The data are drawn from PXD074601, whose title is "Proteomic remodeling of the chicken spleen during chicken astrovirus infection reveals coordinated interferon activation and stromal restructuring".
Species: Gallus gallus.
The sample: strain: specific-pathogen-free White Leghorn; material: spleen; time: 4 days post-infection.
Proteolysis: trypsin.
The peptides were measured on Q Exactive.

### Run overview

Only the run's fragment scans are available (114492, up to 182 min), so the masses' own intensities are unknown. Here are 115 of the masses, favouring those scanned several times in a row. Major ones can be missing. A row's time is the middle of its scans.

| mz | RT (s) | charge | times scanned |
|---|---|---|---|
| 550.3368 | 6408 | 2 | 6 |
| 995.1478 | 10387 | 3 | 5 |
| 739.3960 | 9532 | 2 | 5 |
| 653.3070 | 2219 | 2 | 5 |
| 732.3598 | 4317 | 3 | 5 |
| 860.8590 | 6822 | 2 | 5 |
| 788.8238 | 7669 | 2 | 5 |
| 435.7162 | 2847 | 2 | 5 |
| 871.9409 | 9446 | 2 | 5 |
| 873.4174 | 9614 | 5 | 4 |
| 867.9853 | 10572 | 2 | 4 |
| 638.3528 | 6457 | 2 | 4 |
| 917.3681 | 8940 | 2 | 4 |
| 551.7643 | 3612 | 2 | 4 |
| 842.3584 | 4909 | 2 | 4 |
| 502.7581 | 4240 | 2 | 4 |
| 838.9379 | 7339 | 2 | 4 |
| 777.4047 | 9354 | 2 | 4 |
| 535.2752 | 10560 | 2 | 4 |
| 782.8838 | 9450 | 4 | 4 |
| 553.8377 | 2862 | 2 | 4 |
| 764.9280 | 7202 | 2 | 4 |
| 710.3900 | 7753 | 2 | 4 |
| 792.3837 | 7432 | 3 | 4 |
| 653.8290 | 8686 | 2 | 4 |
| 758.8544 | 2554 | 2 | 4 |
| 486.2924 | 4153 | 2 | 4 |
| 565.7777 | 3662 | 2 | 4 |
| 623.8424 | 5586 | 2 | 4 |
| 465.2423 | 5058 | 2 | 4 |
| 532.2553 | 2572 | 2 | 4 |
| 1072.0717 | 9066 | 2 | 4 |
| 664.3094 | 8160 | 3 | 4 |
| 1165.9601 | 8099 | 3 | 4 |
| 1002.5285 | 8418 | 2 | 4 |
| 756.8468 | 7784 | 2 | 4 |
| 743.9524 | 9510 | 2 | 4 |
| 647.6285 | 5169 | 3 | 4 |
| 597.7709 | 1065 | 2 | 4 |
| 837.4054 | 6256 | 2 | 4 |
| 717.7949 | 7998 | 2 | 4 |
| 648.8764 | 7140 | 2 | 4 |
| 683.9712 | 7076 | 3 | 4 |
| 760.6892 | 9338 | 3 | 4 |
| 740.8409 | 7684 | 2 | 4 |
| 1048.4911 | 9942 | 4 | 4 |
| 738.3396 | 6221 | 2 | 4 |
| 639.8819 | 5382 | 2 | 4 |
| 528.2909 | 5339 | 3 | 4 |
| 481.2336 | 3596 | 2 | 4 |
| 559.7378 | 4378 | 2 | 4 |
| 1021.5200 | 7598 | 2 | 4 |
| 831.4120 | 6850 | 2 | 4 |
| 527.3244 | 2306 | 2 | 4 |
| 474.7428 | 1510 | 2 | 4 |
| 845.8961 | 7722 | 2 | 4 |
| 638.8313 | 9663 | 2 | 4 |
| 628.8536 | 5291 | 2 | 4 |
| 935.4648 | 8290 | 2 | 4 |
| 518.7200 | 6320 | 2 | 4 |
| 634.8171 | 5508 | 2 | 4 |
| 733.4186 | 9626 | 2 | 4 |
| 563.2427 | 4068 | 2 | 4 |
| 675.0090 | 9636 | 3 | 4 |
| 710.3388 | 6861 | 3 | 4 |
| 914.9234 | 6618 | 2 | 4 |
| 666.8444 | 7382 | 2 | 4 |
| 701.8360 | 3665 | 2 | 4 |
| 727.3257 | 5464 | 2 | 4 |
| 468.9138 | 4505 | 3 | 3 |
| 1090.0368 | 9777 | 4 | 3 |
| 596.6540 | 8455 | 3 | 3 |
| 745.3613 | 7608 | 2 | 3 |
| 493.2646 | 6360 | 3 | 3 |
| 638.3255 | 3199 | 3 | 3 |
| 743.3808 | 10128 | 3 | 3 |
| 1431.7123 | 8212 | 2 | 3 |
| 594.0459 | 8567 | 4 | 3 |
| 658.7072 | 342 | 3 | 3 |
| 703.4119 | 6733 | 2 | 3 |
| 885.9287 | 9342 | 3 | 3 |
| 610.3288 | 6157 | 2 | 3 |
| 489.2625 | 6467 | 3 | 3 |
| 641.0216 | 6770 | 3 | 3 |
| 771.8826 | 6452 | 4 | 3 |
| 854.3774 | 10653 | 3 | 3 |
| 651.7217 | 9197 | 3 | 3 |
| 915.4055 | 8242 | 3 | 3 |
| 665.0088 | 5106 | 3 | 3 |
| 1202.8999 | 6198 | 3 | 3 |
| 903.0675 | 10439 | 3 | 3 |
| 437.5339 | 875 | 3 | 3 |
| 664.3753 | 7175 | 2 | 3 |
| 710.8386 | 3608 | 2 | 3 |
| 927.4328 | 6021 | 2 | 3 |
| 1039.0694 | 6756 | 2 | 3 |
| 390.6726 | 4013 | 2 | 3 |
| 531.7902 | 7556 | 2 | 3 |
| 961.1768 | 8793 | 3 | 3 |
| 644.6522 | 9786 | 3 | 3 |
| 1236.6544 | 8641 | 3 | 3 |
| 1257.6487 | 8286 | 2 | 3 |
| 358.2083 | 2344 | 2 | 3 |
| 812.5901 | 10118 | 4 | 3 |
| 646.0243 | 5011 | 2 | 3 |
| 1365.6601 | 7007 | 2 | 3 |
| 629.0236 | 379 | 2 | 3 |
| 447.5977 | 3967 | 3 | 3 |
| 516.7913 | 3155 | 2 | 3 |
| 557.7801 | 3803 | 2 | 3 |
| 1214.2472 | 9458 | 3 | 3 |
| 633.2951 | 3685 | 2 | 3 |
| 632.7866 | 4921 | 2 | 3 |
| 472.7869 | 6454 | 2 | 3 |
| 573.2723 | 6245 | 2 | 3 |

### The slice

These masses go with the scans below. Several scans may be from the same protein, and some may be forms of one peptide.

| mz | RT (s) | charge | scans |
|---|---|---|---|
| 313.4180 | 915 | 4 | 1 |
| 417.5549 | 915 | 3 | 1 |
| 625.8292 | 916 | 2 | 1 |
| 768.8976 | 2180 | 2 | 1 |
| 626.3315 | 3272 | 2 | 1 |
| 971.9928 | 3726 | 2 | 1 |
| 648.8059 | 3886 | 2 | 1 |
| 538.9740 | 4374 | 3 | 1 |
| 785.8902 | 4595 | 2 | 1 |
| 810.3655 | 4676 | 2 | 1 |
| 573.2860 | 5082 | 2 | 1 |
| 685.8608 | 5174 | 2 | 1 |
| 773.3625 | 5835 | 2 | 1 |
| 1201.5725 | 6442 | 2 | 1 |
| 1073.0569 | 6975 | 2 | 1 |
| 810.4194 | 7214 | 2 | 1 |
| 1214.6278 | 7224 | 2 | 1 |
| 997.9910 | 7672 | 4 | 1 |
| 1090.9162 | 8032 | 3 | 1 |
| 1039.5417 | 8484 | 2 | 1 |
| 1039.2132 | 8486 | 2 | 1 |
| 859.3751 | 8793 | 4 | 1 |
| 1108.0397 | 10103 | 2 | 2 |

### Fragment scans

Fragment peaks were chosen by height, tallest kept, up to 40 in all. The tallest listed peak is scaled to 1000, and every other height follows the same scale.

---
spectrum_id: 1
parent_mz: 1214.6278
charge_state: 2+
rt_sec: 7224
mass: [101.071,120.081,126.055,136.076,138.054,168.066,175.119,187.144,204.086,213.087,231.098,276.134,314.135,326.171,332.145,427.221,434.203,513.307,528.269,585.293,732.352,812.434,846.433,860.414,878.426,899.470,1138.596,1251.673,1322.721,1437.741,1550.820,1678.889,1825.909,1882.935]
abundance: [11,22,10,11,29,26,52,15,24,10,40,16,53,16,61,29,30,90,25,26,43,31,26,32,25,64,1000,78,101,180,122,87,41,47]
Peptide: TETITGFQIDAIPAASGQNPIQR (confidence 99%)
Annotation: {"175.12": "y1+", "812.43": "y7+", "899.47": "y8+", "1138.60": "y11+", "1251.67": "y12+", "1322.72": "y13+", "1437.74": "y14+", "1550.82": "y15+", "1678.89": "y16+", "231.10": "b2+", "332.15": "b3+", "878.43": "b8+", "213.09": "b2-H2O+", "314.14": "b3-H2O+", "427.22": "b4-H2O+", "528.27": "b5-H2O+", "585.29": "b6-H2O+", "732.35": "b7-H2O+", "860.41": "b8-H2O+", "276.13": "internal FQ", "434.20": "internal TGFQ", "101.07": "immonium Q", "120.08": "immonium F"}

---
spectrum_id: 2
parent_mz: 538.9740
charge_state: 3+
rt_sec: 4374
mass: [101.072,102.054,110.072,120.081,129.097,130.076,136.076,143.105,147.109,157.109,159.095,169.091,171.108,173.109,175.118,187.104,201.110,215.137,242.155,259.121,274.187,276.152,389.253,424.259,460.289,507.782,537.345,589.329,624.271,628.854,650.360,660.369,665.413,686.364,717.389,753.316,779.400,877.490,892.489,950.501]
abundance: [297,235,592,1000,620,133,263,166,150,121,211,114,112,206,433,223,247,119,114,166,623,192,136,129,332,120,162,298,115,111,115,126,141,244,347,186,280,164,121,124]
Peptide: RGPILQPDHLVDVR (confidence 99%)
Annotation: {"175.12": "y1+", "274.19": "y2+", "950.50": "y8+", "424.26": "b4+", "537.35": "b5+", "665.41": "b6+", "877.49": "b8+", "507.78": "b9++", "157.11": "y1-H2O+", "101.07": "immonium Q", "110.07": "immonium H"}

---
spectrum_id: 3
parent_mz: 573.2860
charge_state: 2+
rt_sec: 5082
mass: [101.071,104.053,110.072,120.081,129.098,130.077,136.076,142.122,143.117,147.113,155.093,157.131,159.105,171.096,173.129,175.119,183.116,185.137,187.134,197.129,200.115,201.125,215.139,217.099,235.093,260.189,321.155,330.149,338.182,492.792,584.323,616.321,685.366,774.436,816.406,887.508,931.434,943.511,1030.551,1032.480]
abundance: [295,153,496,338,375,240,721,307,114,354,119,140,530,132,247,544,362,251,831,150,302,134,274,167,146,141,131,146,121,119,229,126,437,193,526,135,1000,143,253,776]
Peptide: ITDMTFVYR (confidence 99%)
Annotation: {"175.12": "y1+", "338.18": "y2+", "584.32": "y4+", "685.37": "y5+", "816.41": "y6+", "931.43": "y7+", "1032.48": "y8+", "215.14": "b2+", "321.16": "y2-NH3+", "197.13": "b2-H2O+", "104.05": "immonium M", "120.08": "immonium F", "136.08": "immonium Y"}

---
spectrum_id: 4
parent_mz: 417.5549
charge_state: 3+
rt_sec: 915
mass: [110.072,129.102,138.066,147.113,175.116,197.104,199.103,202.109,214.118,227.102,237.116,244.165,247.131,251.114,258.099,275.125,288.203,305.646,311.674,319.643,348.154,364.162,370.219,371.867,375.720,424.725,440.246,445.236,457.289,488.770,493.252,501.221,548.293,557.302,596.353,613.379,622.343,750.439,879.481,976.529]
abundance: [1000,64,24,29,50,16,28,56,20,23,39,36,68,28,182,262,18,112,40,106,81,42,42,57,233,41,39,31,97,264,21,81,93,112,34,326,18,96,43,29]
Peptide: HHPEHGVGRPK (confidence 99%)
Annotation: {"147.11": "y1+", "244.17": "y2+", "457.29": "y4+", "613.38": "y6+", "750.44": "y7+", "375.72": "y7++", "879.48": "y8+", "440.25": "y8++", "976.53": "y9+", "488.77": "y9++", "557.30": "y10++", "371.87": "y10+++", "275.13": "b2+", "138.07": "b2++", "501.22": "b4+", "251.11": "b4++", "319.64": "b5++", "348.15": "b6++", "129.10": "y1-H2O+", "596.35": "y6-NH3+", "548.29": "y10-H2O++", "247.13": "a2+", "214.12": "internal GVG", "227.10": "internal PE", "364.16": "internal HPE", "370.22": "internal GVGR", "110.07": "immonium H"}

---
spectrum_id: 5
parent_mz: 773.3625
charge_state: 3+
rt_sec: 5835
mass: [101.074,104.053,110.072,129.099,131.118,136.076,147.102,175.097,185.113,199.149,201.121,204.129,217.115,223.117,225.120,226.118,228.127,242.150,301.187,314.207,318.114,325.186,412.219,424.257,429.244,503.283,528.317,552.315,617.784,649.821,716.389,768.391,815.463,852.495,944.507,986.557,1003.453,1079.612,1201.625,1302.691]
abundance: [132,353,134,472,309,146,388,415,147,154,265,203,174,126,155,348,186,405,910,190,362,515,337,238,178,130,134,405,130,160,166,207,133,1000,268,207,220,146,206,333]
Peptide: unassigned
Seems to contain ions of: MADC(+45.99)GGLPQVVQPGK (2+), giving y3+ 301.19, b3+ 318.11, y4+ 429.24, y5+ 528.32, y8+ 852.50

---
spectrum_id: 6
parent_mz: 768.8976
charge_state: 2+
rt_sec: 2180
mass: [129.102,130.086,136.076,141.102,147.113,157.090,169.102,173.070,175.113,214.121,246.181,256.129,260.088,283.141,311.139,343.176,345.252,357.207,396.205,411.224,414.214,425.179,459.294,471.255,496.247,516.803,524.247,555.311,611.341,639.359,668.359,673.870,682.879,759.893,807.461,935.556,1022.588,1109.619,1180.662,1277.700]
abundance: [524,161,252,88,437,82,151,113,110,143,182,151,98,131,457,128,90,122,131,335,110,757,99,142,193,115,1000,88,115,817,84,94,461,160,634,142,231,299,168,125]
Peptide: GDSPASSKPVTVTYK (confidence 99%)
Annotation: {"147.11": "y1+", "411.22": "y3+", "611.34": "y5+", "807.46": "y7+", "935.56": "y8+", "1022.59": "y9+", "1109.62": "y10+", "555.31": "y10++", "1180.66": "y11+", "1277.70": "y12+", "639.36": "y12++", "682.88": "y13++", "260.09": "b3+", "129.10": "y1-H2O+", "130.09": "y1-NH3+", "673.87": "y13-H2O++", "759.89": "p-H2O++", "256.13": "internal SPA", "471.26": "internal PASSK", "136.08": "immonium Y"}

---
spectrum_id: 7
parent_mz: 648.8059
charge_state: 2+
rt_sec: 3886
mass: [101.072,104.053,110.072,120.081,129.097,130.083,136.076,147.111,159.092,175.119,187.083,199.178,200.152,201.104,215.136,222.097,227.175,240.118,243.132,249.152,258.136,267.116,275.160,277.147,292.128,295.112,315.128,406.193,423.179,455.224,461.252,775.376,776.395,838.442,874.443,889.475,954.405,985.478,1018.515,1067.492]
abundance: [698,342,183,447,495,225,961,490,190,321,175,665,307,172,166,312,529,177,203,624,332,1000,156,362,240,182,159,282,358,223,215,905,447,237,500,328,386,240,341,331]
Peptide: MYQVGEQWQK (confidence 99%)
Annotation: {"147.11": "y1+", "461.25": "y3+", "775.38": "y6+", "874.44": "y7+", "295.11": "b2+", "985.48": "y8-NH3+", "267.12": "a2+", "315.13": "internal GEQ", "101.07": "immonium Q", "104.05": "immonium M", "136.08": "immonium Y", "159.09": "immonium W"}

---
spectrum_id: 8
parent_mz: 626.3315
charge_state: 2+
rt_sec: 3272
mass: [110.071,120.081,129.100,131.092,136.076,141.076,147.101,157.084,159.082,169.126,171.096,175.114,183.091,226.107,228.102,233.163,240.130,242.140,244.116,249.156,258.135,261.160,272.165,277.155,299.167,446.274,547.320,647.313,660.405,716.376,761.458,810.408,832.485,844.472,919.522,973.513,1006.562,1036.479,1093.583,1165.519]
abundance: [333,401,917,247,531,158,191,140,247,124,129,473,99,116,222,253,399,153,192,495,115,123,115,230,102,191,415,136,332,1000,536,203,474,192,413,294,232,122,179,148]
Peptide: GTSSSATLTGLTR (confidence 99%)
Annotation: {"446.27": "y4+", "547.32": "y5+", "660.41": "y6+", "761.46": "y7+", "832.49": "y8+", "919.52": "y9+", "1006.56": "y10+", "1093.58": "y11+", "228.10": "b3-H2O+"}

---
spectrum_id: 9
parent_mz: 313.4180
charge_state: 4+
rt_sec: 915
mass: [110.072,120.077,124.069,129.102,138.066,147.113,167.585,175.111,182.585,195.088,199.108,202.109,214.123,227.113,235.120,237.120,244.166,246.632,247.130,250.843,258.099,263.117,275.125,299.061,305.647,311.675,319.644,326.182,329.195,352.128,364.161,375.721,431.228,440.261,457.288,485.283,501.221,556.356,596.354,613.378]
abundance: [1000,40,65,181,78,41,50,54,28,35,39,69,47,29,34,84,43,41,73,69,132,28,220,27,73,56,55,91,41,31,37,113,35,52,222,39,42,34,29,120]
Same neutral mass as scan 4, in a different charge state and at about the same time. Shared peaks include scan 4's b2++, b4+, b5++, y1+, y2+, y4+, y6+ and y7++.
Peptide: HHPEHGVGRPK (confidence 99%)
Annotation: {"147.11": "y1+", "244.17": "y2+", "457.29": "y4+", "556.36": "y5+", "613.38": "y6+", "375.72": "y7++", "326.18": "y9+++", "275.13": "b2+", "138.07": "b2++", "501.22": "b4+", "319.64": "b5++", "129.10": "y1-H2O+", "440.26": "y4-NH3+", "596.35": "y6-NH3+", "247.13": "a2+", "195.09": "internal HG", "235.12": "internal HP", "364.16": "internal HPE", "110.07": "immonium H"}

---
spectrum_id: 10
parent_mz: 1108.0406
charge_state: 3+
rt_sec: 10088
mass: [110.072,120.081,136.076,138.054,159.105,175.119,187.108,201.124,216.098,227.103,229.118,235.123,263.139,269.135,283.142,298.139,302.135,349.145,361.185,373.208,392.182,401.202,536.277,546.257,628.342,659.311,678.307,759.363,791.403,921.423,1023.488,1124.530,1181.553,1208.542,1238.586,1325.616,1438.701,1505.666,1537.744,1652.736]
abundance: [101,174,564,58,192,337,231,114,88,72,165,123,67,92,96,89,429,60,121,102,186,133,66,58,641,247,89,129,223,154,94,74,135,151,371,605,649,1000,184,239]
Peptide: no reliable match
Seems to contain ions of: DLYANTVLSGGTTMYPGIADR (2+), giving y1+ 175.12, b2+ 229.12, y3+ 361.19, b3+ 392.18, y6+ 628.34, b6+ 678.31, y7+ 791.40, y9+ 1023.49, y12+ 1238.59, y13+ 1325.62, y14+ 1438.70

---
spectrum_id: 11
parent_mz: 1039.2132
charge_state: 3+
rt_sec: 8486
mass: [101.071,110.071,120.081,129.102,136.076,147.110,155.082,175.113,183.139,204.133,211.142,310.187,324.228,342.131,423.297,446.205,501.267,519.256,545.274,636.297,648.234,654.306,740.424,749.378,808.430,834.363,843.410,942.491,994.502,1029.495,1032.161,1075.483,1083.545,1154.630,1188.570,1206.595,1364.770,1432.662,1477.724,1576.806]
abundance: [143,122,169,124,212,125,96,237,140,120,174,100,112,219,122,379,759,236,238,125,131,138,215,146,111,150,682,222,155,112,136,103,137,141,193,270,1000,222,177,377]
Peptide: QPPNVDEAIEIPGYQVPIIVVPSYPHSR as its M+1 isotope (confidence 60%)
Annotation: {"843.41": "y7+", "942.49": "y8+", "1154.63": "y10+", "1364.77": "y12+", "1206.60": "b11+", "519.26": "b5-NH3+", "834.36": "b8-NH3+", "101.07": "a1+", "324.23": "internal PII", "423.30": "internal VPII", "446.21": "internal PGYQ", "545.27": "internal PGYQV", "110.07": "immonium H", "136.08": "immonium Y"}

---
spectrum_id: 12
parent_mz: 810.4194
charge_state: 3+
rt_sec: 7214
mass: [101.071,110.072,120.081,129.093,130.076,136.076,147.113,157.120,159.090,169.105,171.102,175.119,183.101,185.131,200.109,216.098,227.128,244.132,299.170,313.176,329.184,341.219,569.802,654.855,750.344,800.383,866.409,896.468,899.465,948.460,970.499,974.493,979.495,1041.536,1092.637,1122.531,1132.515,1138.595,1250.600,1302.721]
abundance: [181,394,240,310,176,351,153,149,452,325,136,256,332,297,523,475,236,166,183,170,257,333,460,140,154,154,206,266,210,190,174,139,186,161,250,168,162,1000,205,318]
Peptide: TETITGFQIDAIPAASGQNPIQR as its M+1 isotope (confidence 60%)
Annotation: {"175.12": "y1+", "899.47": "y8+", "970.50": "y9+", "1041.54": "y10+", "1138.60": "y11+", "569.80": "y11++", "974.49": "b9-NH3+", "216.10": "internal ASG", "101.07": "immonium Q", "120.08": "immonium F"}

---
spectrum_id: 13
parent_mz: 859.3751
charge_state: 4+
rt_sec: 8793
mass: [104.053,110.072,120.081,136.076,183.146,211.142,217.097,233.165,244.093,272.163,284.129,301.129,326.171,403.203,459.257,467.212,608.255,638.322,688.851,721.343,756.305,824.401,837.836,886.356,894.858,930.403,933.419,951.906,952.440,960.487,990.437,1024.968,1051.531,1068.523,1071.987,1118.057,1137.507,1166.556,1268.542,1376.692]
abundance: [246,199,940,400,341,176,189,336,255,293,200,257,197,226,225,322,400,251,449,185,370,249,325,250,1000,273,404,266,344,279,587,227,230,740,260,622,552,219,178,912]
Peptide: YHQATNTNVNC(+45.99)PIEC(+45.99)FMPLDVQADTQHPR (confidence 90%)
Annotation: {"824.40": "y7+", "1051.53": "y9+", "1166.56": "y10+", "1376.69": "y12+", "688.85": "y12++", "1071.99": "y18++", "301.13": "b2+", "930.40": "b8+", "326.17": "internal PLD", "104.05": "immonium M", "110.07": "immonium H", "120.08": "immonium F", "136.08": "immonium Y"}
Probably co-isolated: LFPASLNQEDMHGDSEYNIMFGPDIC(+45.99)GPGTK (4+), giving y5+ 459.26, y6+ 608.26, y9+ 933.42, y10+ 990.44, y11+ 1137.51, y12+ 1268.54

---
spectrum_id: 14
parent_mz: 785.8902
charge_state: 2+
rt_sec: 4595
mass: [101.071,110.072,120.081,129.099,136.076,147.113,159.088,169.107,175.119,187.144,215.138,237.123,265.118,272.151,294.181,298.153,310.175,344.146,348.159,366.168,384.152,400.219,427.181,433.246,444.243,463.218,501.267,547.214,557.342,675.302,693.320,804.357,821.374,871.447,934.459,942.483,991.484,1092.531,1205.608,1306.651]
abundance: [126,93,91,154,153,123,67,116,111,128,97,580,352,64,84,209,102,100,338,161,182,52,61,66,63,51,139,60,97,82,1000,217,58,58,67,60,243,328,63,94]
Peptide: TYTITGLQPGNDYK (confidence 99%)
Annotation: {"147.11": "y1+", "310.18": "y2+", "693.32": "y6+", "821.37": "y7+", "934.46": "y8+", "991.48": "y9+", "1092.53": "y10+", "1205.61": "y11+", "1306.65": "y12+", "265.12": "b2+", "366.17": "b3+", "675.30": "y6-H2O+", "804.36": "y7-NH3+", "348.16": "b3-H2O+", "237.12": "a2+", "187.14": "internal TI-CO", "215.14": "internal TI", "384.15": "internal PGND", "400.22": "internal TGLQ", "547.21": "internal PGNDY", "101.07": "immonium Q", "136.08": "immonium Y"}

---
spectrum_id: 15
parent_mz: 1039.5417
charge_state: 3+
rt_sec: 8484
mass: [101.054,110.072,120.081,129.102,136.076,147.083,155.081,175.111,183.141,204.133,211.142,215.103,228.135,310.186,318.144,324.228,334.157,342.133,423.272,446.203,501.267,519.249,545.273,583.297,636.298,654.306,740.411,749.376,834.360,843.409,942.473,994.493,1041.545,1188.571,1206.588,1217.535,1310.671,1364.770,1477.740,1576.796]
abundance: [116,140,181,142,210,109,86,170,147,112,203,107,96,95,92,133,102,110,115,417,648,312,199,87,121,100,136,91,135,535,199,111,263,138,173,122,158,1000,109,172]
Peptide: QPPNVDEAIEIPGYQ(+0.98)VPIIVVPSYPHSR as its M+1 isotope (confidence 30%); QPPN(+0.98)VDEAIEIPGYQVPIIVVPSYPHSR as its M+1 isotope (confidence 10%); QPPNVDEAIEIPGYQVPIIVVPSYPHSR as its M+2 isotope (confidence 10%); Q(+0.98)PPNVDEAIEIPGYQVPIIVVPSYPHSR as its M+1 isotope (confidence 5%)
A deamidated peptide is hard to tell from a heavier isotope of the unmodified one.
Annotation, taking the likeliest candidate: {"843.41": "y7+", "942.47": "y8+", "1041.55": "y9+", "1364.77": "y12+", "1206.59": "b11+", "519.25": "b5-NH3+", "834.36": "b8-NH3+", "1188.57": "b11-H2O+", "155.08": "internal PG", "211.14": "internal IP", "215.10": "internal VD", "318.14": "internal PGY", "324.23": "internal PII", "110.07": "immonium H", "136.08": "immonium Y"}

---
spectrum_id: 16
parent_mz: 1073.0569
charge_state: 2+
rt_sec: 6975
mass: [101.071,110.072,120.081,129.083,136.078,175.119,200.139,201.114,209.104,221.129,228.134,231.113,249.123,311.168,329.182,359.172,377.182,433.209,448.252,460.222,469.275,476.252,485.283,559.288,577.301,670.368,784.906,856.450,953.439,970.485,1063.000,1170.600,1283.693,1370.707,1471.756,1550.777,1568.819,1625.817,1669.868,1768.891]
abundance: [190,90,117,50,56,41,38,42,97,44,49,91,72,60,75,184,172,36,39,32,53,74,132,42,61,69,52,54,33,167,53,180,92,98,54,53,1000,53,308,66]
Peptide: FTQVTPTSLTVNWNAPNVR (confidence 99%)
Annotation: {"175.12": "y1+", "485.28": "y4+", "670.37": "y6+", "856.45": "y7+", "970.49": "y8+", "1170.60": "y10+", "1283.69": "y11+", "1370.71": "y12+", "1471.76": "y13+", "1568.82": "y14+", "784.91": "y14++", "1669.87": "y15+", "249.12": "b2+", "377.18": "b3+", "476.25": "b4+", "577.30": "b5+", "231.11": "b2-H2O+", "359.17": "b3-H2O+", "559.29": "b5-H2O+", "221.13": "a2+", "448.25": "a4+", "200.14": "internal QV-CO", "228.13": "internal QV", "329.18": "internal TQV", "101.07": "immonium Q", "120.08": "immonium F"}

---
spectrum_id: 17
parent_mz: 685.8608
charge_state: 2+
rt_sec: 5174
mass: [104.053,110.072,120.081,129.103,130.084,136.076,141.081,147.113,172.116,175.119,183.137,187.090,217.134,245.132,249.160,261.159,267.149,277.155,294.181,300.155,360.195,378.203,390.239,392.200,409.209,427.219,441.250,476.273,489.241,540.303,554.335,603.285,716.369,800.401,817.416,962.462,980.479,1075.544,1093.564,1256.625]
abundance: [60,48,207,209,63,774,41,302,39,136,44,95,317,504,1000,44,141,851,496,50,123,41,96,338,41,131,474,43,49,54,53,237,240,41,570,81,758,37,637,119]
Peptide: IYLYTLNENAR as its M+1 isotope (confidence 99%)
Annotation: {"175.12": "y1+", "360.20": "y3+", "489.24": "y4+", "603.29": "y5+", "716.37": "y6+", "817.42": "y7+", "409.21": "y7++", "980.48": "y8+", "1093.56": "y9+", "1256.63": "y10+", "277.16": "b2+", "390.24": "b3+", "962.46": "y8-H2O+", "1075.54": "y9-H2O+", "249.16": "a2+", "378.20": "internal LYT", "136.08": "immonium Y"}

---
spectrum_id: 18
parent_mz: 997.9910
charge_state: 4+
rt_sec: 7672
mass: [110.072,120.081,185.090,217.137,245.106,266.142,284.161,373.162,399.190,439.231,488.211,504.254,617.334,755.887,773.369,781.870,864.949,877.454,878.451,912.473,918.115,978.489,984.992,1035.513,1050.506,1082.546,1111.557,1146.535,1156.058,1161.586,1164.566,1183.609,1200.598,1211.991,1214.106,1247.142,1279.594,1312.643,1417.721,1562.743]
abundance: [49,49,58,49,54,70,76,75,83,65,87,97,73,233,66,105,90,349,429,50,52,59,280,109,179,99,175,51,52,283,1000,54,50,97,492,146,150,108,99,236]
Peptide: RTDDLPTLITGPHPNQPDMLDVPSVDEGTPYLTNNR (confidence 90%)
Annotation: {"504.25": "y4+", "617.33": "y5+", "877.45": "y7+", "439.23": "y7++", "978.49": "y8+", "1035.51": "y9+", "1164.57": "y10+", "1279.59": "y11+", "1562.74": "y14+", "781.87": "y14++", "488.21": "b4+", "912.47": "b8+", "1183.61": "b11+", "1417.72": "b13+", "984.99": "b18++", "1050.51": "b19++", "1214.11": "b22++", "1146.54": "y10-H2O+", "773.37": "y14-NH3++", "1156.06": "b21-NH3++", "185.09": "internal PS", "284.16": "internal VPS", "399.19": "internal DVPS", "110.07": "immonium H"}

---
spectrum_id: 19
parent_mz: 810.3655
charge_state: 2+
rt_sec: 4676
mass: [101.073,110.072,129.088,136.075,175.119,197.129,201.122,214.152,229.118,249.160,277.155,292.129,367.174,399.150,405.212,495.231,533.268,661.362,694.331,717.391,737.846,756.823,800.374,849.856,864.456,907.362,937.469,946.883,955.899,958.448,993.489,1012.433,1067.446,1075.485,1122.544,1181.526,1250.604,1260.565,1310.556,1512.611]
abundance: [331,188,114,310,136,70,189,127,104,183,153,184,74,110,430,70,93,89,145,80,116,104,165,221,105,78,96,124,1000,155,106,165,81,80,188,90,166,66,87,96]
Peptide: DLEGQAESDYYTVK as its M+2 isotope (confidence 50%)
Annotation: {"1075.49": "y9+", "1260.57": "y11+", "229.12": "b2+", "201.12": "a2+", "800.37": "p-H2O++", "136.08": "immonium Y"}

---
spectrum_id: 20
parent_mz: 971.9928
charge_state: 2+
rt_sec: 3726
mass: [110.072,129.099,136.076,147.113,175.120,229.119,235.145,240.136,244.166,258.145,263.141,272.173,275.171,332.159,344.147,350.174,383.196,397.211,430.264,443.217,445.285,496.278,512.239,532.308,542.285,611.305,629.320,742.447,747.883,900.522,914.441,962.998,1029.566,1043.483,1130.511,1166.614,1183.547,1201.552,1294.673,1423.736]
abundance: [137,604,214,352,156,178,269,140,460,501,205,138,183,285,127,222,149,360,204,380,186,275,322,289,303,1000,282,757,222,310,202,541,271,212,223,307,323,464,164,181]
Peptide: VYSVAEQHESAPLSGIQK (confidence 99%)
Annotation: {"147.11": "y1+", "275.17": "y2+", "445.29": "y4+", "532.31": "y5+", "742.45": "y7+", "900.52": "y9+", "1029.57": "y10+", "1166.61": "y11+", "1294.67": "y12+", "1423.74": "y13+", "747.88": "y14++", "263.14": "b2+", "350.17": "b3+", "914.44": "b8+", "1043.48": "b9+", "1130.51": "b10+", "1201.55": "b11+", "258.15": "y2-NH3+", "332.16": "b3-H2O+", "1183.55": "b11-H2O+", "235.15": "a2+", "963.00": "p-H2O++", "110.07": "immonium H", "136.08": "immonium Y"}

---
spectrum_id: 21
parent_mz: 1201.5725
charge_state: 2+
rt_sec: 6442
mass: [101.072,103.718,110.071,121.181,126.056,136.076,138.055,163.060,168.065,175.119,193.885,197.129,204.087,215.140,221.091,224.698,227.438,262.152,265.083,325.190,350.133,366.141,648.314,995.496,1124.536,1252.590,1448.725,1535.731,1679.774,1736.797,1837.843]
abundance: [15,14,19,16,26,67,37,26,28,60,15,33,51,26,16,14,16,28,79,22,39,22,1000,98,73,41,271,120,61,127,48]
Peptide: ITYGETGGSSPVQEFTVPGTMSR as its M+1 isotope (confidence 99%)
Annotation: {"175.12": "y1+", "262.15": "y2+", "648.31": "y6+", "995.50": "y9+", "1124.54": "y10+", "1252.59": "y11+", "1448.73": "y13+", "1535.73": "y14+", "1679.77": "y16+", "1736.80": "y17+", "1837.84": "y18+", "215.14": "b2+", "197.13": "b2-H2O+", "221.09": "internal YG", "350.13": "internal YGE", "101.07": "immonium Q", "136.08": "immonium Y"}

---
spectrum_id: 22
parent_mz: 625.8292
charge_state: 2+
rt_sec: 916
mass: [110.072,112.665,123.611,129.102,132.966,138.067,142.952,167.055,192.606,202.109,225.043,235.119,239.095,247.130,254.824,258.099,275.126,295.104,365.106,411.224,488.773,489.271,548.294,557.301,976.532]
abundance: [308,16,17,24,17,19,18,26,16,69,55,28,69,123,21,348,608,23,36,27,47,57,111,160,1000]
Same neutral mass as scan 4, in a different charge state and at about the same time. Shared peaks include that scan's b2+, y9+, y9++ and y10++.
Peptide: HHPEHGVGRPK (confidence 60%)
Annotation: {"976.53": "y9+", "488.77": "y9++", "557.30": "y10++", "275.13": "b2+", "129.10": "y1-H2O+", "548.29": "y10-H2O++", "247.13": "a2+", "235.12": "internal HP", "110.07": "immonium H", "489.27": "y9++ M+1"}

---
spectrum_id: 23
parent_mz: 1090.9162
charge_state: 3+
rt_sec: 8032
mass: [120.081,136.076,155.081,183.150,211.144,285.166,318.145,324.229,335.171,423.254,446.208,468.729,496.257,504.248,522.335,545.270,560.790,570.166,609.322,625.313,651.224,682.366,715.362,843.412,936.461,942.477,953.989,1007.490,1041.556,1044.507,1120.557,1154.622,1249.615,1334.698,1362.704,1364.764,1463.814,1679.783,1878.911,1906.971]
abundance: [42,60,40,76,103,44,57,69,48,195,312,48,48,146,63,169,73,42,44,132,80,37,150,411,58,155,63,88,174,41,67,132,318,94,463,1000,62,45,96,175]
Peptide: RQPPNVDEAIEIPGYQVPIIVVPSYPHSR (confidence 90%)
Annotation: {"496.26": "y4+", "843.41": "y7+", "942.48": "y8+", "1041.56": "y9+", "1154.62": "y10+", "1364.76": "y12+", "1463.81": "y13+", "285.17": "b2+", "936.46": "b8+", "468.73": "b8++", "1007.49": "b9+", "504.25": "b9++", "1120.56": "b10+", "560.79": "b10++", "1249.62": "b11+", "625.31": "b11++", "1362.70": "b12+", "1906.97": "b17+", "953.99": "b17++", "1334.70": "a12+", "155.08": "internal PG", "183.15": "internal IP-CO", "211.14": "internal IP", "318.15": "internal PGY", "324.23": "internal PII", "545.27": "internal PGYQV", "136.08": "immonium Y"}

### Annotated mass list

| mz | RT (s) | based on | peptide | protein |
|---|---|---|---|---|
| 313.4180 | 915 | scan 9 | HHPEHGVGRPK | FN1 |
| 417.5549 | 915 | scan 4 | HHPEHGVGRPK | FN1 |
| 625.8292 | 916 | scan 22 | HHPEHGVGRPK (uncertain) | FN1, if the peptide is right |
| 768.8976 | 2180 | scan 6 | GDSPASSKPVTVTYK | FN1 |
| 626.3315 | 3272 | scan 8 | GTSSSATLTGLTR | FN1 |
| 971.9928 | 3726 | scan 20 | VYSVAEQHESAPLSGIQK | FN1 |
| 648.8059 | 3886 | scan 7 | MYQVGEQWQK | FN1 |
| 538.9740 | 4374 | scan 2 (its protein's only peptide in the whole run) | RGPILQPDHLVDVR | OSBPL11 (rests on one peptide) |
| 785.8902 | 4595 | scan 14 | TYTITGLQPGNDYK | FN1 |
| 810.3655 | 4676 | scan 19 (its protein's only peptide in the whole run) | DLEGQAESDYYTVK as its M+2 isotope (uncertain) | OSBPL11, if the peptide is right (rests on one peptide) |
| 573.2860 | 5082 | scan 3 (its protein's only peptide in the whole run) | ITDMTFVYR | GRSF1 (rests on one peptide) |
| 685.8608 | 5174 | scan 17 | IYLYTLNENAR as its M+1 isotope | FN1 |
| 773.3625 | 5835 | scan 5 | unknown | - |
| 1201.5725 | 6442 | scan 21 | ITYGETGGSSPVQEFTVPGTMSR as its M+1 isotope | FN1 |
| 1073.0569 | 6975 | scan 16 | FTQVTPTSLTVNWNAPNVR | FN1 |
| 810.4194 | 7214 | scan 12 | TETITGFQIDAIPAASGQNPIQR as its M+1 isotope (uncertain) | FN1, if the peptide is right |
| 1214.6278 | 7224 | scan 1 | TETITGFQIDAIPAASGQNPIQR | FN1 |
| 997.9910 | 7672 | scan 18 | RTDDLPTLITGPHPNQPDMLDVPSVDEGTPYLTNNR | FN1 |
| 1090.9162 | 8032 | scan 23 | RQPPNVDEAIEIPGYQVPIIVVPSYPHSR | FN1 |
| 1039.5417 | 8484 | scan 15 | QPPNVDEAIEIPGYQ(+0.98)VPIIVVPSYPHSR as its M+1 isotope (only a guess) | FN1, if the peptide is right |
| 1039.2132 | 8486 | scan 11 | QPPNVDEAIEIPGYQVPIIVVPSYPHSR as its M+1 isotope (uncertain) | FN1, if the peptide is right |
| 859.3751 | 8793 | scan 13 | YHQATNTNVNC(+45.99)PIEC(+45.99)FMPLDVQADTQHPR | FN1 |
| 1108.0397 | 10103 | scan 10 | unknown | - |

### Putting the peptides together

- Scans 1, 4, 6, 7, 8, 9, 13, 14, 16, 17, 18, 20, 21 and 23: 13 peptides of Fibronectin (FN1, P11722). These scans cover residues 1433-1450, 1487-1497, 1575-1597, 1620-1634, 1825-1843, 1933-1955, 1963-1987, 2086-2121, 2171-2199, 2248-2260, 2397-2406 and 2453-2481 of its 2483 residues. Scans 11, 12, 15 and 22 may belong here too.